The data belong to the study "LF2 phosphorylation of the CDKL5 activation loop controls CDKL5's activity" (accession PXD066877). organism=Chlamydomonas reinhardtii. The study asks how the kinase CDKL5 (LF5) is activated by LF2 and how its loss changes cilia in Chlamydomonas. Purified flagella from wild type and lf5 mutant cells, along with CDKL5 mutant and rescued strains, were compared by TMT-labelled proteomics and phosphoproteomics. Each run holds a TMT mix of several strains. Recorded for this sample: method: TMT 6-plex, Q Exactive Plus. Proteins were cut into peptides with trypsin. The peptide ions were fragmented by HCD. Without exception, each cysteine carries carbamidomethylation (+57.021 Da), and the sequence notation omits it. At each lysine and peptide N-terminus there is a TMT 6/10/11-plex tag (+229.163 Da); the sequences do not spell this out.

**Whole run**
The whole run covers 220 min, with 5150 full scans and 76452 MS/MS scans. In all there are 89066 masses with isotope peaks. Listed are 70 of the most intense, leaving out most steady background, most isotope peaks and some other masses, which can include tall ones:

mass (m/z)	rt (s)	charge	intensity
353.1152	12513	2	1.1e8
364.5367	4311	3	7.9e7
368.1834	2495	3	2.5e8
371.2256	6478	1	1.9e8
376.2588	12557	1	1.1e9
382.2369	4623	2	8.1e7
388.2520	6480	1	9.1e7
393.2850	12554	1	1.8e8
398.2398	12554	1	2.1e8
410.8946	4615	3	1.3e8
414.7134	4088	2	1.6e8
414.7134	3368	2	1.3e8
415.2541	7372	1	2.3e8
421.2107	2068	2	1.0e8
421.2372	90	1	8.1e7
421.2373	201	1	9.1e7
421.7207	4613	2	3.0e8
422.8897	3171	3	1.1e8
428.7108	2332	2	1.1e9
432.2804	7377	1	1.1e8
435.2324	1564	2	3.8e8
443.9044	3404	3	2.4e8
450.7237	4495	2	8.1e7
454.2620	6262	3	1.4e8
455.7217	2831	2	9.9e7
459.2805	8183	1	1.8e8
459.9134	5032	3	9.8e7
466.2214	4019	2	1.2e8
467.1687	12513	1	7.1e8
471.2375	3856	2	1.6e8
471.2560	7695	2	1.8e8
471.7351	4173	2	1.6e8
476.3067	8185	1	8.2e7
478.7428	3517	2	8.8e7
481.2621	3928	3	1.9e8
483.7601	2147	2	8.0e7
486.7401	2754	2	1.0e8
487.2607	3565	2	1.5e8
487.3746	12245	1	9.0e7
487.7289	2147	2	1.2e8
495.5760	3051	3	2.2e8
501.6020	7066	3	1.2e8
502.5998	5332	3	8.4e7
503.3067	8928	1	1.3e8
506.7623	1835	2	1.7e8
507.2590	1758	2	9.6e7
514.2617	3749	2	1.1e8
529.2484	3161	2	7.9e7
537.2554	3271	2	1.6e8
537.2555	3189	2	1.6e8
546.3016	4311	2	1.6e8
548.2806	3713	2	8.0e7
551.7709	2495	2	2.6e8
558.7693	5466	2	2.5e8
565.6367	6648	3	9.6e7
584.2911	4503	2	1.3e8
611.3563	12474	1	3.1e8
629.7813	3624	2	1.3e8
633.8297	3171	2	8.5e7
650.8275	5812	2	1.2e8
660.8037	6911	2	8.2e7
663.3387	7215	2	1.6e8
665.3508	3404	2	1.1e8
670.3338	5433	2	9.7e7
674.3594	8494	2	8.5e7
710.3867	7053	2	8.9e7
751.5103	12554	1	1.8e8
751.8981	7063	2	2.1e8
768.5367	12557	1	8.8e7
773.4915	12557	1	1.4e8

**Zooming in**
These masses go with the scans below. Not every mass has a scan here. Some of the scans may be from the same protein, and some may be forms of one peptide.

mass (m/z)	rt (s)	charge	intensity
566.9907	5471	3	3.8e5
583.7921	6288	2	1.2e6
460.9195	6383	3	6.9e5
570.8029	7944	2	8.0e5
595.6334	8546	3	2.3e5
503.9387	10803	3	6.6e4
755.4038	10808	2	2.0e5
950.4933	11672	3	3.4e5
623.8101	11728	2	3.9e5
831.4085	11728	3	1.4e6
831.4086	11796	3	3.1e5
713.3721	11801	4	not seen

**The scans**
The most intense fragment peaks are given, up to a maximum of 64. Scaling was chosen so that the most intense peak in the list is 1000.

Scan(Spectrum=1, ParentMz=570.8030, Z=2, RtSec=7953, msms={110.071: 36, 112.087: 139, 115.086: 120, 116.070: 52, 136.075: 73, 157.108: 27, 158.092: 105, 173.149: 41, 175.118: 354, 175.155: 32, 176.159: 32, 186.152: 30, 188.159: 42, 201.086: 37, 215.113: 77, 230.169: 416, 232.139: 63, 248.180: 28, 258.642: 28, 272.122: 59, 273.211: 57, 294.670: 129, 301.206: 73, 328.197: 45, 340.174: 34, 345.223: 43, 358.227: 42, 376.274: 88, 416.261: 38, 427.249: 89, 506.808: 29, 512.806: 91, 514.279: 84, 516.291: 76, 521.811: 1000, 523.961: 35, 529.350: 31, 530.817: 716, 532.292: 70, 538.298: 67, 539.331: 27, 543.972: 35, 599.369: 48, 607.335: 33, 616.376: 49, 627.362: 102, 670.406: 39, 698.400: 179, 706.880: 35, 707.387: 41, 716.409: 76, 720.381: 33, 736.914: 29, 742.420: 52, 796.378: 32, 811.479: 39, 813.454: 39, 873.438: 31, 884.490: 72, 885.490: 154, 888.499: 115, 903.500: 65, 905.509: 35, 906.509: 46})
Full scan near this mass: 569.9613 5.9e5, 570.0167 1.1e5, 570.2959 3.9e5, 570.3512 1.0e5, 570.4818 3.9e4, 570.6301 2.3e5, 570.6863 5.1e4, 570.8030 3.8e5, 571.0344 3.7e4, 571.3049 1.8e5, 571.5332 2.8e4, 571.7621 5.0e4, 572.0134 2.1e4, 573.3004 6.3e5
Ranked matches: {"AGS[+79.9663]SLALGR": "98%"}
Peak labels: y1 = 175.118; y2 = 232.139; y3 = 345.223; y4 = 416.261; y6 = 616.376; b1 = 301.206; b2 = 358.227; b6 = 796.378; y1-18 = 157.108; y1-17 = 158.092; y2-17 = 215.113; y3-17 = 328.197; y8-98 = 742.420; b3-98 = 427.249; b4-98 = 514.279; b5-98 = 627.362; b6-98 = 698.400; b7-98 = 811.479; a1 = 273.211; p-98^2 = 521.811; imm. R-17 = 112.087; cleaved tag = 230.169

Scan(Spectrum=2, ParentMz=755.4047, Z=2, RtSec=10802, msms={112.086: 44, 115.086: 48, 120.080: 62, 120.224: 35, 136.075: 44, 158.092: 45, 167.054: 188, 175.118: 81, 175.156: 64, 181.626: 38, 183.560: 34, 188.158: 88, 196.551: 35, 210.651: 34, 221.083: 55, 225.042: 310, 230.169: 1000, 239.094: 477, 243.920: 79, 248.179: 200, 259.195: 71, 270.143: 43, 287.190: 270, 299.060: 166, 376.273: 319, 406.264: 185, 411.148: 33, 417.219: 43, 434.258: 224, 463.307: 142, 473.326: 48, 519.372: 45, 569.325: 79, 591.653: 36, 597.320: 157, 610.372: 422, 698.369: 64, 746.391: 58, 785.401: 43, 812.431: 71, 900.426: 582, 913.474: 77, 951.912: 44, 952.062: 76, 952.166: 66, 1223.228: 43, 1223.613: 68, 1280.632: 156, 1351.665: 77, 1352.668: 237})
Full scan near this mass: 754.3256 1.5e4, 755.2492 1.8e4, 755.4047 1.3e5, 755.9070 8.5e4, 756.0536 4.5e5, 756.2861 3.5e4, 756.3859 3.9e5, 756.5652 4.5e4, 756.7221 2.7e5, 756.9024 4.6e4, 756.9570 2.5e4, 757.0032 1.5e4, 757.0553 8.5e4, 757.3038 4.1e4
Ranked matches: {"GFYTSDFSK": "99%"}
Peak labels: y1 = 376.273; y2 = 463.307; y3 = 610.372; y5 = 812.431; y6 = 913.474; y8 = 1223.613; b1 = 287.190; b2 = 434.258; b3 = 597.320; b4 = 698.369; b5 = 785.401; b6 = 900.426; a1 = 259.195; a2 = 406.264; a3 = 569.325; p-18^2 = 746.391; imm. F = 120.080; imm. Y = 136.075; cleaved tag = 230.169

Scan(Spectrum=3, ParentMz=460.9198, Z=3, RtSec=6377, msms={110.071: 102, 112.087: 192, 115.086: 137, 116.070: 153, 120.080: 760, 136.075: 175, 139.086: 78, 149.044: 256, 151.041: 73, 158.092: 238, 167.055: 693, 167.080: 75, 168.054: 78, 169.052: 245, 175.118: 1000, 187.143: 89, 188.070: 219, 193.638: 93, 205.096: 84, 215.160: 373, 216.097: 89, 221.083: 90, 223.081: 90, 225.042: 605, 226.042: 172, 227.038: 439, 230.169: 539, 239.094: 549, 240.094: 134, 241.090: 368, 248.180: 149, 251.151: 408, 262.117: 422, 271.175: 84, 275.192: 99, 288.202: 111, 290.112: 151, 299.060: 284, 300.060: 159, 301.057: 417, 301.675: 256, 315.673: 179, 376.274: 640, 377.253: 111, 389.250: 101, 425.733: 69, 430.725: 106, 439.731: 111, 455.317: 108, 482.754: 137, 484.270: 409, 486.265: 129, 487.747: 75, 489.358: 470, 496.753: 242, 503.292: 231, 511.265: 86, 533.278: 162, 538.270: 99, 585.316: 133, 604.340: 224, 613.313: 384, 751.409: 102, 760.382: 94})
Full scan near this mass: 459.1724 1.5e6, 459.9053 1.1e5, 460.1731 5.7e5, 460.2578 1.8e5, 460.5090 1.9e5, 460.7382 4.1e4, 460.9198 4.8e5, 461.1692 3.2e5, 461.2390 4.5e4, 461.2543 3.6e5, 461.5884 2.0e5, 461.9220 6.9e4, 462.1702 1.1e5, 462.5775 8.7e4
Ranked matches: {"RDEFTNTIR": "99%"}
Peak labels: y1 = 175.118; y2 = 288.202; y3 = 389.250; y4 = 503.292; y5 = 604.340; y6 = 751.409; b1^2 = 193.638; b2^2 = 251.151; b3^2 = 315.673; b5^2 = 439.731; b6^2 = 496.753; y1-17 = 158.092; y2-17 = 271.175; y4-17 = 486.265; b2-17 = 484.270; b3-17 = 613.313; b4-17 = 760.382; b5-18^2 = 430.725; b6-18^2 = 487.747; b7-18^2 = 538.270; imm. R-17 = 112.087; imm. F = 120.080; cleaved tag = 230.169

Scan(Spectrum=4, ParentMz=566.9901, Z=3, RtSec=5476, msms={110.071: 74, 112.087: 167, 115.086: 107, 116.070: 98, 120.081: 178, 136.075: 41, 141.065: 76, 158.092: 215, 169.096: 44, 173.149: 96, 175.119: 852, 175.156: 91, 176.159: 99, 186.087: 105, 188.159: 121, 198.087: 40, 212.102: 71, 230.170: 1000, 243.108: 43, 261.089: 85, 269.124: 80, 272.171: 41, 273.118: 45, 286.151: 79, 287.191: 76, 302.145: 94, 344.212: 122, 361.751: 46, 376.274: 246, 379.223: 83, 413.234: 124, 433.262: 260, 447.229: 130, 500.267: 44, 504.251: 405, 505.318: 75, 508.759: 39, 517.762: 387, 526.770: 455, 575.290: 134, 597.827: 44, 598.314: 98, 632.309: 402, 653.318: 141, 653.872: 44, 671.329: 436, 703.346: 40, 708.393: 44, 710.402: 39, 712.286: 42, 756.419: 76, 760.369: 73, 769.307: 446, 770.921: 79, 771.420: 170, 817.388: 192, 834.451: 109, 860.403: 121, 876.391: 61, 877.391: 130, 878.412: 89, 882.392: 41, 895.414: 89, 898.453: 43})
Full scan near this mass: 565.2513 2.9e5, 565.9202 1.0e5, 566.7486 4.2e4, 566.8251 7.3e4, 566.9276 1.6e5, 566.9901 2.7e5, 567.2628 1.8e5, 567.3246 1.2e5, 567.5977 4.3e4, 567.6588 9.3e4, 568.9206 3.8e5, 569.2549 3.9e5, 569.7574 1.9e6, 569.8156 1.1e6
Ranked matches: {"YKDSNQEK": "25%", "other": "75%"}
Peak labels: y1 = 376.274; y2 = 505.318; y5 = 834.451; y7^2 = 653.872; b3^2 = 433.262; b6^2 = 597.827; imm. Y = 136.075; cleaved tag = 230.170

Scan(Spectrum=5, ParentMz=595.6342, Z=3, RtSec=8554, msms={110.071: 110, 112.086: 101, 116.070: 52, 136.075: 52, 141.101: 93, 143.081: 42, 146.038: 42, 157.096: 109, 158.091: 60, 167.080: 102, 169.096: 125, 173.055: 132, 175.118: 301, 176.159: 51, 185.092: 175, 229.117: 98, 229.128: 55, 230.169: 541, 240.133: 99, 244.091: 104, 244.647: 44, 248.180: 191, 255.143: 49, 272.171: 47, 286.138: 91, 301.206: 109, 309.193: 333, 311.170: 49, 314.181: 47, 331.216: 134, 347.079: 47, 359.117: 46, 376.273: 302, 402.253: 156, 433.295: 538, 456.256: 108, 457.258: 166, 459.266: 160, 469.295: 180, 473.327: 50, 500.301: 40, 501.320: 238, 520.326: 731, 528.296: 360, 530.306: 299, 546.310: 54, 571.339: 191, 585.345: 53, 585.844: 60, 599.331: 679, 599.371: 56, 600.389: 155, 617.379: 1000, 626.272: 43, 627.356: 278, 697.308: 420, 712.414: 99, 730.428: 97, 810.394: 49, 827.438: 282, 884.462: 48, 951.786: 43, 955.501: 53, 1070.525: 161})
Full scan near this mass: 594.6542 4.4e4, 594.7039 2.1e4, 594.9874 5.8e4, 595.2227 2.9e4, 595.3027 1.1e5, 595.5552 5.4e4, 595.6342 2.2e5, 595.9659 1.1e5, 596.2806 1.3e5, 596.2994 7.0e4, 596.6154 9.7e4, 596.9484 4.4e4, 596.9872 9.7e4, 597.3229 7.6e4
Ranked matches: {"TGS[+79.9663]AALDGADPSGK": "98%"}
Peak labels: y1 = 376.273; y2 = 433.295; y3 = 520.326; y4 = 617.379; y4^2 = 309.193; b1 = 331.216; b4 = 626.272; b5 = 697.308; b6 = 810.394; y4-18 = 599.371; b3-98 = 457.258; b4-98 = 528.296; b5-98 = 599.331; b6-98 = 712.414; b7-98 = 827.438; b8-98 = 884.462; b9-98 = 955.501; b10-98 = 1070.525; int AA = 143.081; int PS-28 = 157.096; int PS-18 = 167.080; int DG = 173.055; int PS = 185.092; int LD = 229.117; int DGA = 244.091; int LDG = 286.138; int DGAD = 359.117; cleaved tag = 230.169

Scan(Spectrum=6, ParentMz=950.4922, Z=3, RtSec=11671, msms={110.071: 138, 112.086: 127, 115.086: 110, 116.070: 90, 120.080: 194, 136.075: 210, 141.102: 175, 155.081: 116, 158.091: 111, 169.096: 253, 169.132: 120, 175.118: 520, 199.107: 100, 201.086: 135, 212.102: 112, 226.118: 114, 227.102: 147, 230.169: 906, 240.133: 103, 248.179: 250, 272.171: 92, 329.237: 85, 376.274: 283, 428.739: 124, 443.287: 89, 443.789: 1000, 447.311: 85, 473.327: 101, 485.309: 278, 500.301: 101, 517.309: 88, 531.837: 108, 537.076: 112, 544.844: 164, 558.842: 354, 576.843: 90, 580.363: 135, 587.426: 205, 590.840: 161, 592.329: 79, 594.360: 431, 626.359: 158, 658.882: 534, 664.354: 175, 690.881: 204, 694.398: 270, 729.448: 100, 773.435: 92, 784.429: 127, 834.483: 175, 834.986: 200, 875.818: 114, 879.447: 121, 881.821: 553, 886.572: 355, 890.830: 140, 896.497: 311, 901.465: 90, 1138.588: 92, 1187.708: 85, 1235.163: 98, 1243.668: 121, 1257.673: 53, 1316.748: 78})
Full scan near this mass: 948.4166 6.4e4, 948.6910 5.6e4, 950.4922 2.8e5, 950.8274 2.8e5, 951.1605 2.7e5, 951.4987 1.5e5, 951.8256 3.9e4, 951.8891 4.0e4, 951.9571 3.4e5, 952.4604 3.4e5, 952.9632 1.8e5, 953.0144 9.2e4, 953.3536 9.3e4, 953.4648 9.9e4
Ranked matches: {"KALDM[+15.9949]FAEATGLEASQLRTS[+79.9663]R": "45%", "KALDM[+15.9949]FAEATGLEAS[+79.9663]QLRTSR": "20%", "KALDM[+15.9949]FAEAT[+79.9663]GLEASQLRTSR": "15%", "KALDM[+15.9949]FAEATGLEASQLRT[+79.9663]SR": "10%"}
The fragments leave the site open.
Peak labels for the first candidate: y1 = 175.118; b1 = 587.426; b4 = 886.572; b4^2 = 443.789; b5^2 = 517.309; b6^2 = 590.840; b7^2 = 626.359; b8^2 = 690.881; y1-17 = 158.091; b7-64 = 1187.708; b8-64 = 1316.748; imm. R-17 = 112.086; imm. F = 120.080; cleaved tag = 230.169

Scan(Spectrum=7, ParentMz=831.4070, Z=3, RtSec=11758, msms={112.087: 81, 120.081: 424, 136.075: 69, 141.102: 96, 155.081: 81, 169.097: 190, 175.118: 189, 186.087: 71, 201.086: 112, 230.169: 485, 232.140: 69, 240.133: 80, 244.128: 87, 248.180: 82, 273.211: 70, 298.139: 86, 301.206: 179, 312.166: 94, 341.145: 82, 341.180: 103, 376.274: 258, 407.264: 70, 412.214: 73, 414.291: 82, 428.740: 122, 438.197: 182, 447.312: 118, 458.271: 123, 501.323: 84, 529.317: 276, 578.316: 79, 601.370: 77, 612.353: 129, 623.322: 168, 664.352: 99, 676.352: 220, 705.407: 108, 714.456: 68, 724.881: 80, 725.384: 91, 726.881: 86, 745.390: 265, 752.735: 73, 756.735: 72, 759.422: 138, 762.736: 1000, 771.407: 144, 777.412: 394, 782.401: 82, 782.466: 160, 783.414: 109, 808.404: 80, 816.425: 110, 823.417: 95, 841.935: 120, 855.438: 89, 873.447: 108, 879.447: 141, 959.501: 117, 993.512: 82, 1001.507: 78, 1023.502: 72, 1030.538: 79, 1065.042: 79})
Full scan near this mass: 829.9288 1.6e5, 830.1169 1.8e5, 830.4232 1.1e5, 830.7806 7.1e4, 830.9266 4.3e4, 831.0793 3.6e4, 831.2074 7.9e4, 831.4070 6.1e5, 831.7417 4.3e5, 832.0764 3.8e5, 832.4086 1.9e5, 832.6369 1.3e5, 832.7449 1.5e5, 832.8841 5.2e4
Ranked matches: {"ALDM[+15.9949]FAEATGLEASQLRTS[+79.9663]R": "35%", "ALDM[+15.9949]FAEATGLEASQLRT[+79.9663]SR": "20%", "ALDM[+15.9949]FAEATGLEAS[+79.9663]QLRTSR": "20%", "ALDM[+15.9949]FAEAT[+79.9663]GLEASQLRTSR": "15%"}
The fragments leave the site open.
Peak labels for the first candidate: y1 = 175.118; b1 = 301.206; b2 = 414.291; b3 = 529.317; b4 = 676.352; b5 = 823.417; b7 = 1023.502; b4-64 = 612.353; b5-64 = 759.422; b7-64 = 959.501; b8-64 = 1030.538; a1 = 273.211; a3 = 501.323; imm. R-17 = 112.087; imm. F = 120.081; cleaved tag = 230.169

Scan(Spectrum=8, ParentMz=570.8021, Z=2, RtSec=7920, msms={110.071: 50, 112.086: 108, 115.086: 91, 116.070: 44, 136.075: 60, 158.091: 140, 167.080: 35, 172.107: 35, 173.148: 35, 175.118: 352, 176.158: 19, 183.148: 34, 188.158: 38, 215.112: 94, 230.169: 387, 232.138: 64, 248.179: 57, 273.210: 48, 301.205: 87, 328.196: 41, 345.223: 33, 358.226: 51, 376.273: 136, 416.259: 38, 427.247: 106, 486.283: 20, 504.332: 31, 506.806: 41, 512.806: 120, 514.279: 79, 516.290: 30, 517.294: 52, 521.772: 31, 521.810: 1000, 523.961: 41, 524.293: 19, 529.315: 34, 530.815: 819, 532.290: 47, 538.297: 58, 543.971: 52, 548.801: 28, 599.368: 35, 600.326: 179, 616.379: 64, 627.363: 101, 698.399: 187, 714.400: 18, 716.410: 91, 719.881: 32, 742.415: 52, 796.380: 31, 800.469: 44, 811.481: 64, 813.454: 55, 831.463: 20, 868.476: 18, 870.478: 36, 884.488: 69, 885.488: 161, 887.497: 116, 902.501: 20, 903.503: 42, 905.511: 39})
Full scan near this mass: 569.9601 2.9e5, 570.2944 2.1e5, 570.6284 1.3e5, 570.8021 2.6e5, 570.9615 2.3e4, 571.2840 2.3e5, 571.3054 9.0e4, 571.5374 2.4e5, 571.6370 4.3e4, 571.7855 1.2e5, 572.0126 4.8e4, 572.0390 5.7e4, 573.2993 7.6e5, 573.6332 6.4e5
The same precursor as scan 1. Recurring here: that scan's b1, b2, b6, y1, y2, y3, y4 and y6.
Ranked matches: {"AGS[+79.9663]SLALGR": "98%"}
Peak labels: y1 = 175.118; y2 = 232.138; y3 = 345.223; y4 = 416.259; y6 = 616.379; b1 = 301.205; b2 = 358.226; b6 = 796.380; y1-17 = 158.091; y2-17 = 215.112; y3-17 = 328.196; y8-98 = 742.415; b3-98 = 427.247; b4-98 = 514.279; b5-98 = 627.363; b6-98 = 698.399; b7-98 = 811.481; a1 = 273.210; p-98^2 = 521.810; imm. R-17 = 112.086; cleaved tag = 230.169

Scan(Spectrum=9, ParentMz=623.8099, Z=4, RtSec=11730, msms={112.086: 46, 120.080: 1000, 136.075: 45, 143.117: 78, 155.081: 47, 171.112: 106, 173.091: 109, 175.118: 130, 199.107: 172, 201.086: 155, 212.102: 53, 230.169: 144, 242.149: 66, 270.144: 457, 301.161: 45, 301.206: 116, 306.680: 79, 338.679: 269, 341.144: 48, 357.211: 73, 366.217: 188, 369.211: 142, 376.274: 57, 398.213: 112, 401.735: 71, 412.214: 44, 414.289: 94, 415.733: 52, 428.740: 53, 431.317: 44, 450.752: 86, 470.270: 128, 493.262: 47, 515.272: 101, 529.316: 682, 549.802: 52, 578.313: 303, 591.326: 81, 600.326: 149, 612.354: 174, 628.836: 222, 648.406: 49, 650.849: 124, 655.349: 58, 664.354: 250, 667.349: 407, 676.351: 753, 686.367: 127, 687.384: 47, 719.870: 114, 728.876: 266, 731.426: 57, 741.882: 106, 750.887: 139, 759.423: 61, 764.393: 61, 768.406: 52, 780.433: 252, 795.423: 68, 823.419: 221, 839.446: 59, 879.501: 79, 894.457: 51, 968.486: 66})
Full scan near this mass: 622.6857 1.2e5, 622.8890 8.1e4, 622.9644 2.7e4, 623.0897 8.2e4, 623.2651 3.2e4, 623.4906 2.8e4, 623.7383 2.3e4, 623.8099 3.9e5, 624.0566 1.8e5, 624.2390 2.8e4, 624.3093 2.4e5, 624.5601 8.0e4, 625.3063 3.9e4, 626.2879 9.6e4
Ranked matches: {"ALDM[+15.9949]FAEATGLEASQLRTS[+79.9663]R": "45%", "ALDM[+15.9949]FAEATGLEAS[+79.9663]QLRTSR": "30%", "ALDM[+15.9949]FAEATGLEASQLRT[+79.9663]SR": "25%"}
The fragments leave the site open.
Peak labels for the first candidate: y1 = 175.118; b1 = 301.206; b2 = 414.289; b3 = 529.316; b4 = 676.351; b5 = 823.419; b6 = 894.457; y8-98^2 = 450.752; y9-98^2 = 515.272; y11-98^2 = 600.326; y12-98^2 = 650.849; y13-98^2 = 686.367; y14-98^2 = 750.887; b4-64 = 612.354; b5-64 = 759.423; a5 = 795.423; imm. R-17 = 112.086; imm. F = 120.080; cleaved tag = 230.169

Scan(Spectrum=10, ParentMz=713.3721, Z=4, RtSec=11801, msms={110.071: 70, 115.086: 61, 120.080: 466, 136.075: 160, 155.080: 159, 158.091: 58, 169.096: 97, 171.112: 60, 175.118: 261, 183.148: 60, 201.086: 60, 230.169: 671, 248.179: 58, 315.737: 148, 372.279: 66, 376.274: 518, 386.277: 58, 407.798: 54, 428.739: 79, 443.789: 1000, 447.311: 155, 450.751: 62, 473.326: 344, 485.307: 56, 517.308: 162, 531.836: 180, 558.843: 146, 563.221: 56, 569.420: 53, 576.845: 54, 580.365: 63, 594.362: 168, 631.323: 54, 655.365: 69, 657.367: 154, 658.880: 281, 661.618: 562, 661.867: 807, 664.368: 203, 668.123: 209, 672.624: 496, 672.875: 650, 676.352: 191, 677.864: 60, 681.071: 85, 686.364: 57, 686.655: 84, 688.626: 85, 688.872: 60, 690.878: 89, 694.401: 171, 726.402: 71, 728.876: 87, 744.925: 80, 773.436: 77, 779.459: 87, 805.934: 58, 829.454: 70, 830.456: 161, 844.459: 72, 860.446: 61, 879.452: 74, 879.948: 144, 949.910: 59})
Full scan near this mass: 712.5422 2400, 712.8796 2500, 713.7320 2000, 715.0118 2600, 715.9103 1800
Ranked matches: {"KALDM[+15.9949]FAEATGLEASQLRTS[+79.9663]R picked at isotope +1": "45%", "KALDM[+15.9949]FAEATGLEASQLRT[+79.9663]SR picked at isotope +1": "25%", "KALDM[+15.9949]FAEATGLEAS[+79.9663]QLRTSR picked at isotope +1": "15%", "other": "15%"}
The fragments leave the site open.
Peak labels for the first candidate: y1 = 175.118; b3^2 = 386.277; b4^2 = 443.789; b5^2 = 517.308; b8^2 = 690.878; b9^2 = 726.402; y1-17 = 158.091; y7-98 = 829.454; y8-98^2 = 450.751; y13-98^2 = 686.364; p-98^4 = 688.626; imm. F = 120.080; cleaved tag = 230.169; p-98^4+i = 688.872; y7-98+i = 830.456

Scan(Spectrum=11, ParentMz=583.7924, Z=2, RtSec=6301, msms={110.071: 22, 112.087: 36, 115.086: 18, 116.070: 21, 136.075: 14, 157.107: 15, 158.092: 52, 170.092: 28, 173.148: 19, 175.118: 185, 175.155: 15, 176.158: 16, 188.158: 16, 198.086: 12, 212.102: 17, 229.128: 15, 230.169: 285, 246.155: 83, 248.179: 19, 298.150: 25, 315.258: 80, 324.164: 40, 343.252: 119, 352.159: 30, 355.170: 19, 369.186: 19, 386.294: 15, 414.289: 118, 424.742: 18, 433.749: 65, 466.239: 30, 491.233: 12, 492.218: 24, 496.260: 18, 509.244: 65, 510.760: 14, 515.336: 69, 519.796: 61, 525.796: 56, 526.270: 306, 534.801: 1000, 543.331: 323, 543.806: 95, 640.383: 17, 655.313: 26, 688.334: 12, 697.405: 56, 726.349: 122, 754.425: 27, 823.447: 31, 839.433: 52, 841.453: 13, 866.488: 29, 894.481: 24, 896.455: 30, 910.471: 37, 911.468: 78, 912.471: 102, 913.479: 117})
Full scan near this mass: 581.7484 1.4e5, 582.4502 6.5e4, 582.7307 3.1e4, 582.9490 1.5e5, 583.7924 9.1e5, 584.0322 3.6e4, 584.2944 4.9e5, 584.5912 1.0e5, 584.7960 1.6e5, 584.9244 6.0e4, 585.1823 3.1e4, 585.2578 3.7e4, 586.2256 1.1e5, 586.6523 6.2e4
Ranked matches: {"LAEPGGS[+79.9663]AR": "99%"}
Peak labels: y1 = 175.118; y2 = 246.155; b1 = 343.252; b2 = 414.289; b3 = 543.331; b4 = 640.383; b5 = 697.405; b6 = 754.425; y1-18 = 157.107; y1-17 = 158.092; y2-17 = 229.128; y6-98 = 526.270; y7-98 = 655.313; y8-98 = 726.349; b7-98 = 823.447; b8-98 = 894.481; a1 = 315.258; a2 = 386.294; a3 = 515.336; p-98^2 = 534.801; int PGG = 212.102; imm. R-17 = 112.087; cleaved tag = 230.169

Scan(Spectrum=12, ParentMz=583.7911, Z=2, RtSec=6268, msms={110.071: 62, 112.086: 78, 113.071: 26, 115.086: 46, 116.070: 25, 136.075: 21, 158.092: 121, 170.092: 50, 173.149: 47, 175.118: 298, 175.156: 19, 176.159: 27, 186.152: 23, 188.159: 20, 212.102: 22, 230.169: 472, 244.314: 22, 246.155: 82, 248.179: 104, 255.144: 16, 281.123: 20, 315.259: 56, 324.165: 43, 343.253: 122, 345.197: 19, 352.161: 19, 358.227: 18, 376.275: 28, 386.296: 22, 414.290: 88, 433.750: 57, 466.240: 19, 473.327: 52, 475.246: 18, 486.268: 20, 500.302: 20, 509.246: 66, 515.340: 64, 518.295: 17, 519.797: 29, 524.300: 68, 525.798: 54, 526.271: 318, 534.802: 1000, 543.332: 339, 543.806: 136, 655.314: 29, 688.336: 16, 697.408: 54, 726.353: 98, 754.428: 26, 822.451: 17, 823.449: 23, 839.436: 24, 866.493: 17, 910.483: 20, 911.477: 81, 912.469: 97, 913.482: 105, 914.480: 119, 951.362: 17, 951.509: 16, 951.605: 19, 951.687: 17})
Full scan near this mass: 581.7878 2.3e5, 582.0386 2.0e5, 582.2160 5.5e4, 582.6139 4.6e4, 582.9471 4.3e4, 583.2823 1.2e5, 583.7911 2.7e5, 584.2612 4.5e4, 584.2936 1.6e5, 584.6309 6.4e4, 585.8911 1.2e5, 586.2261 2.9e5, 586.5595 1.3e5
The same precursor as scan 11. The peaks in common include scan 11's b1, b2, b3, b5, b6, y1 and y2.
Ranked matches: {"LAEPGGS[+79.9663]AR": "99%"}
Peak labels: y1 = 175.118; y2 = 246.155; b1 = 343.253; b2 = 414.290; b3 = 543.332; b5 = 697.408; b6 = 754.428; y1-17 = 158.092; y6-98 = 526.271; y7-98 = 655.314; y8-98 = 726.353; b7-98 = 823.449; a1 = 315.259; a2 = 386.296; a3 = 515.340; p-98^2 = 534.802; int PGG = 212.102; imm. R-17 = 112.086; cleaved tag = 230.169

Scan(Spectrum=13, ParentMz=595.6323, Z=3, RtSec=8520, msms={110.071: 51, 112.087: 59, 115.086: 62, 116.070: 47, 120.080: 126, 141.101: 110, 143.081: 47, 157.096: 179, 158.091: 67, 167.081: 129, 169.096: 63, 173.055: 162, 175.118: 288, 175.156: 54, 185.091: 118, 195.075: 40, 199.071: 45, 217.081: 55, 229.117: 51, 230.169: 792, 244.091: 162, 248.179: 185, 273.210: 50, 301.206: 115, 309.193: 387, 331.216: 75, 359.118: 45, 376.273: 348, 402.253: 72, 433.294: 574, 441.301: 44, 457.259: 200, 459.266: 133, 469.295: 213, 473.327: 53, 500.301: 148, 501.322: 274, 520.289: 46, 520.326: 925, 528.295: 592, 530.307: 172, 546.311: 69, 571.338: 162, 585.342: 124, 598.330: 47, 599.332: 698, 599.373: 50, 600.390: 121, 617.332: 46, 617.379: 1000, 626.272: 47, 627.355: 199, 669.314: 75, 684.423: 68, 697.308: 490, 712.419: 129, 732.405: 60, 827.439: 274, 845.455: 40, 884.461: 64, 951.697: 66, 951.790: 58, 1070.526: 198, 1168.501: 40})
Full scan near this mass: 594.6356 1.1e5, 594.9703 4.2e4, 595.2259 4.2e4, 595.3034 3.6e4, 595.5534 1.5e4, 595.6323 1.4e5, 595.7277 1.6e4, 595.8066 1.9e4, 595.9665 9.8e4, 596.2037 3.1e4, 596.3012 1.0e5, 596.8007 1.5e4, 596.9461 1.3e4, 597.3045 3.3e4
Same precursor as scan 5. Shared peaks include that scan's b1, b4, b5, y1, y2, y3, y4 and y4^2.
Ranked matches: {"TGS[+79.9663]AALDGADPSGK": "98%"}
Peak labels: y1 = 376.273; y2 = 433.294; y3 = 520.326; y4 = 617.379; y4^2 = 309.193; y5 = 732.405; b1 = 331.216; b4 = 626.272; b5 = 697.308; b10 = 1168.501; y4-18 = 599.373; b3-98 = 457.259; b4-98 = 528.295; b5-98 = 599.332; b6-98 = 712.419; b7-98 = 827.439; b8-98 = 884.461; b10-98 = 1070.526; a5 = 669.314; int AA-28 = 115.086; int AA = 143.081; int PS-28 = 157.096; int PS-18 = 167.081; int DG = 173.055; int PS = 185.091; int LD = 229.117; int DGA = 244.091; int DGAD = 359.118; cleaved tag = 230.169

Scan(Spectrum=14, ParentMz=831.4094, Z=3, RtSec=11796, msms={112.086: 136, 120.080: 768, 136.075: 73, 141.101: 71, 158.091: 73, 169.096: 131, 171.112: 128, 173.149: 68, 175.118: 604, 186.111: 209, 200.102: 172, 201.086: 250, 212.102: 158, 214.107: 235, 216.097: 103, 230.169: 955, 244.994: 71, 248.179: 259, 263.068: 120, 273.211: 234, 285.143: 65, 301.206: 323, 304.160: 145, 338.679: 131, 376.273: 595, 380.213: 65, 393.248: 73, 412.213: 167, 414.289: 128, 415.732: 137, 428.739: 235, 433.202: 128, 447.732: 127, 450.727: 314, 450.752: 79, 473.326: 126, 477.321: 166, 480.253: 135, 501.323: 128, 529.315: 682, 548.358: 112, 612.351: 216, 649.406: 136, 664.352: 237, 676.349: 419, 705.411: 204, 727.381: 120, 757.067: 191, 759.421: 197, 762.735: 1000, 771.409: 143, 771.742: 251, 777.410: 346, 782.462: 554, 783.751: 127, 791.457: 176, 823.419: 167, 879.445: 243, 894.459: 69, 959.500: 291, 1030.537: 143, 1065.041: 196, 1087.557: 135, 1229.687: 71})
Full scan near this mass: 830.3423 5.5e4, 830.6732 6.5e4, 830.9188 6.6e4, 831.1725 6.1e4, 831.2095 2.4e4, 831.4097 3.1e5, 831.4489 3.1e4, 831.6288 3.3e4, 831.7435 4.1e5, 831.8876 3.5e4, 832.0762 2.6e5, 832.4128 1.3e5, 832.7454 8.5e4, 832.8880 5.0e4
Ranked matches: {"ALDM[+15.9949]FAEATGLEASQLRTS[+79.9663]R": "50%", "ALDM[+15.9949]FAEATGLEAS[+79.9663]QLRTSR": "25%", "ALDM[+15.9949]FAEATGLEASQLRT[+79.9663]SR": "15%"}
The fragments leave the site open.
Peak labels for the first candidate: y1 = 175.118; b1 = 301.206; b2 = 414.289; b3 = 529.315; b4 = 676.349; b5 = 823.419; b6 = 894.459; y1-17 = 158.091; y8-98^2 = 450.752; b4-64 = 612.351; b5-64 = 759.421; b7-64 = 959.500; b8-64 = 1030.537; a1 = 273.211; a3 = 501.323; imm. R-17 = 112.086; imm. F = 120.080; cleaved tag = 230.169

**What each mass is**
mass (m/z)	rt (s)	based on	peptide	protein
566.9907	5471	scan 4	YKDSNQEK (only a guess)	Uncharacterized protein (A8ICC1), if the peptide is right
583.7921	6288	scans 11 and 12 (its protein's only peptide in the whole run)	LAEPGGS[+79.9663]AR	Cyclic nucleotide-binding domain-containing protein (A0A2K3E228) (rests on one peptide)
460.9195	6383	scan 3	RDEFTNTIR	Uncharacterized protein (A8ICC1)
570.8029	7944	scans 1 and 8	AGS[+79.9663]SLALGR	Ion transport domain-containing protein (A0A2K3CT75)
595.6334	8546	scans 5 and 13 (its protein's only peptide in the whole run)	TGS[+79.9663]AALDGADPSGK	ABC transporter domain-containing protein (A0A2K3DUH3) (rests on one peptide)
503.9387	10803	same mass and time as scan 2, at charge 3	GFYTSDFSK	Uncharacterized protein (A8ICC1)
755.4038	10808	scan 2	GFYTSDFSK	Uncharacterized protein (A8ICC1)
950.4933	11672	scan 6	KALDM[+15.9949]FAEATGLEASQLRTS[+79.9663]R (site uncertain)	Uncharacterized protein (A8ICC1)
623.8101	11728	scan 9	ALDM[+15.9949]FAEATGLEASQLRTS[+79.9663]R (site uncertain)	Uncharacterized protein (A8ICC1)
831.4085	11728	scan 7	ALDM[+15.9949]FAEATGLEASQLRTS[+79.9663]R (site uncertain)	Uncharacterized protein (A8ICC1)
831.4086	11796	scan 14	ALDM[+15.9949]FAEATGLEASQLRTS[+79.9663]R (site uncertain)	Uncharacterized protein (A8ICC1)
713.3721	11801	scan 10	KALDM[+15.9949]FAEATGLEASQLRTS[+79.9663]R picked at isotope +1 (site uncertain)	Uncharacterized protein (A8ICC1)

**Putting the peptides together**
- Scans 2, 3, 6, 7, 9, 10 and 14: 4 peptides of Uncharacterized protein (CHLRE_10g424250v5, A8ICC1). These scans cover residues 96-113 and 130-150 of its 242 residues. Scan 4 may belong here too.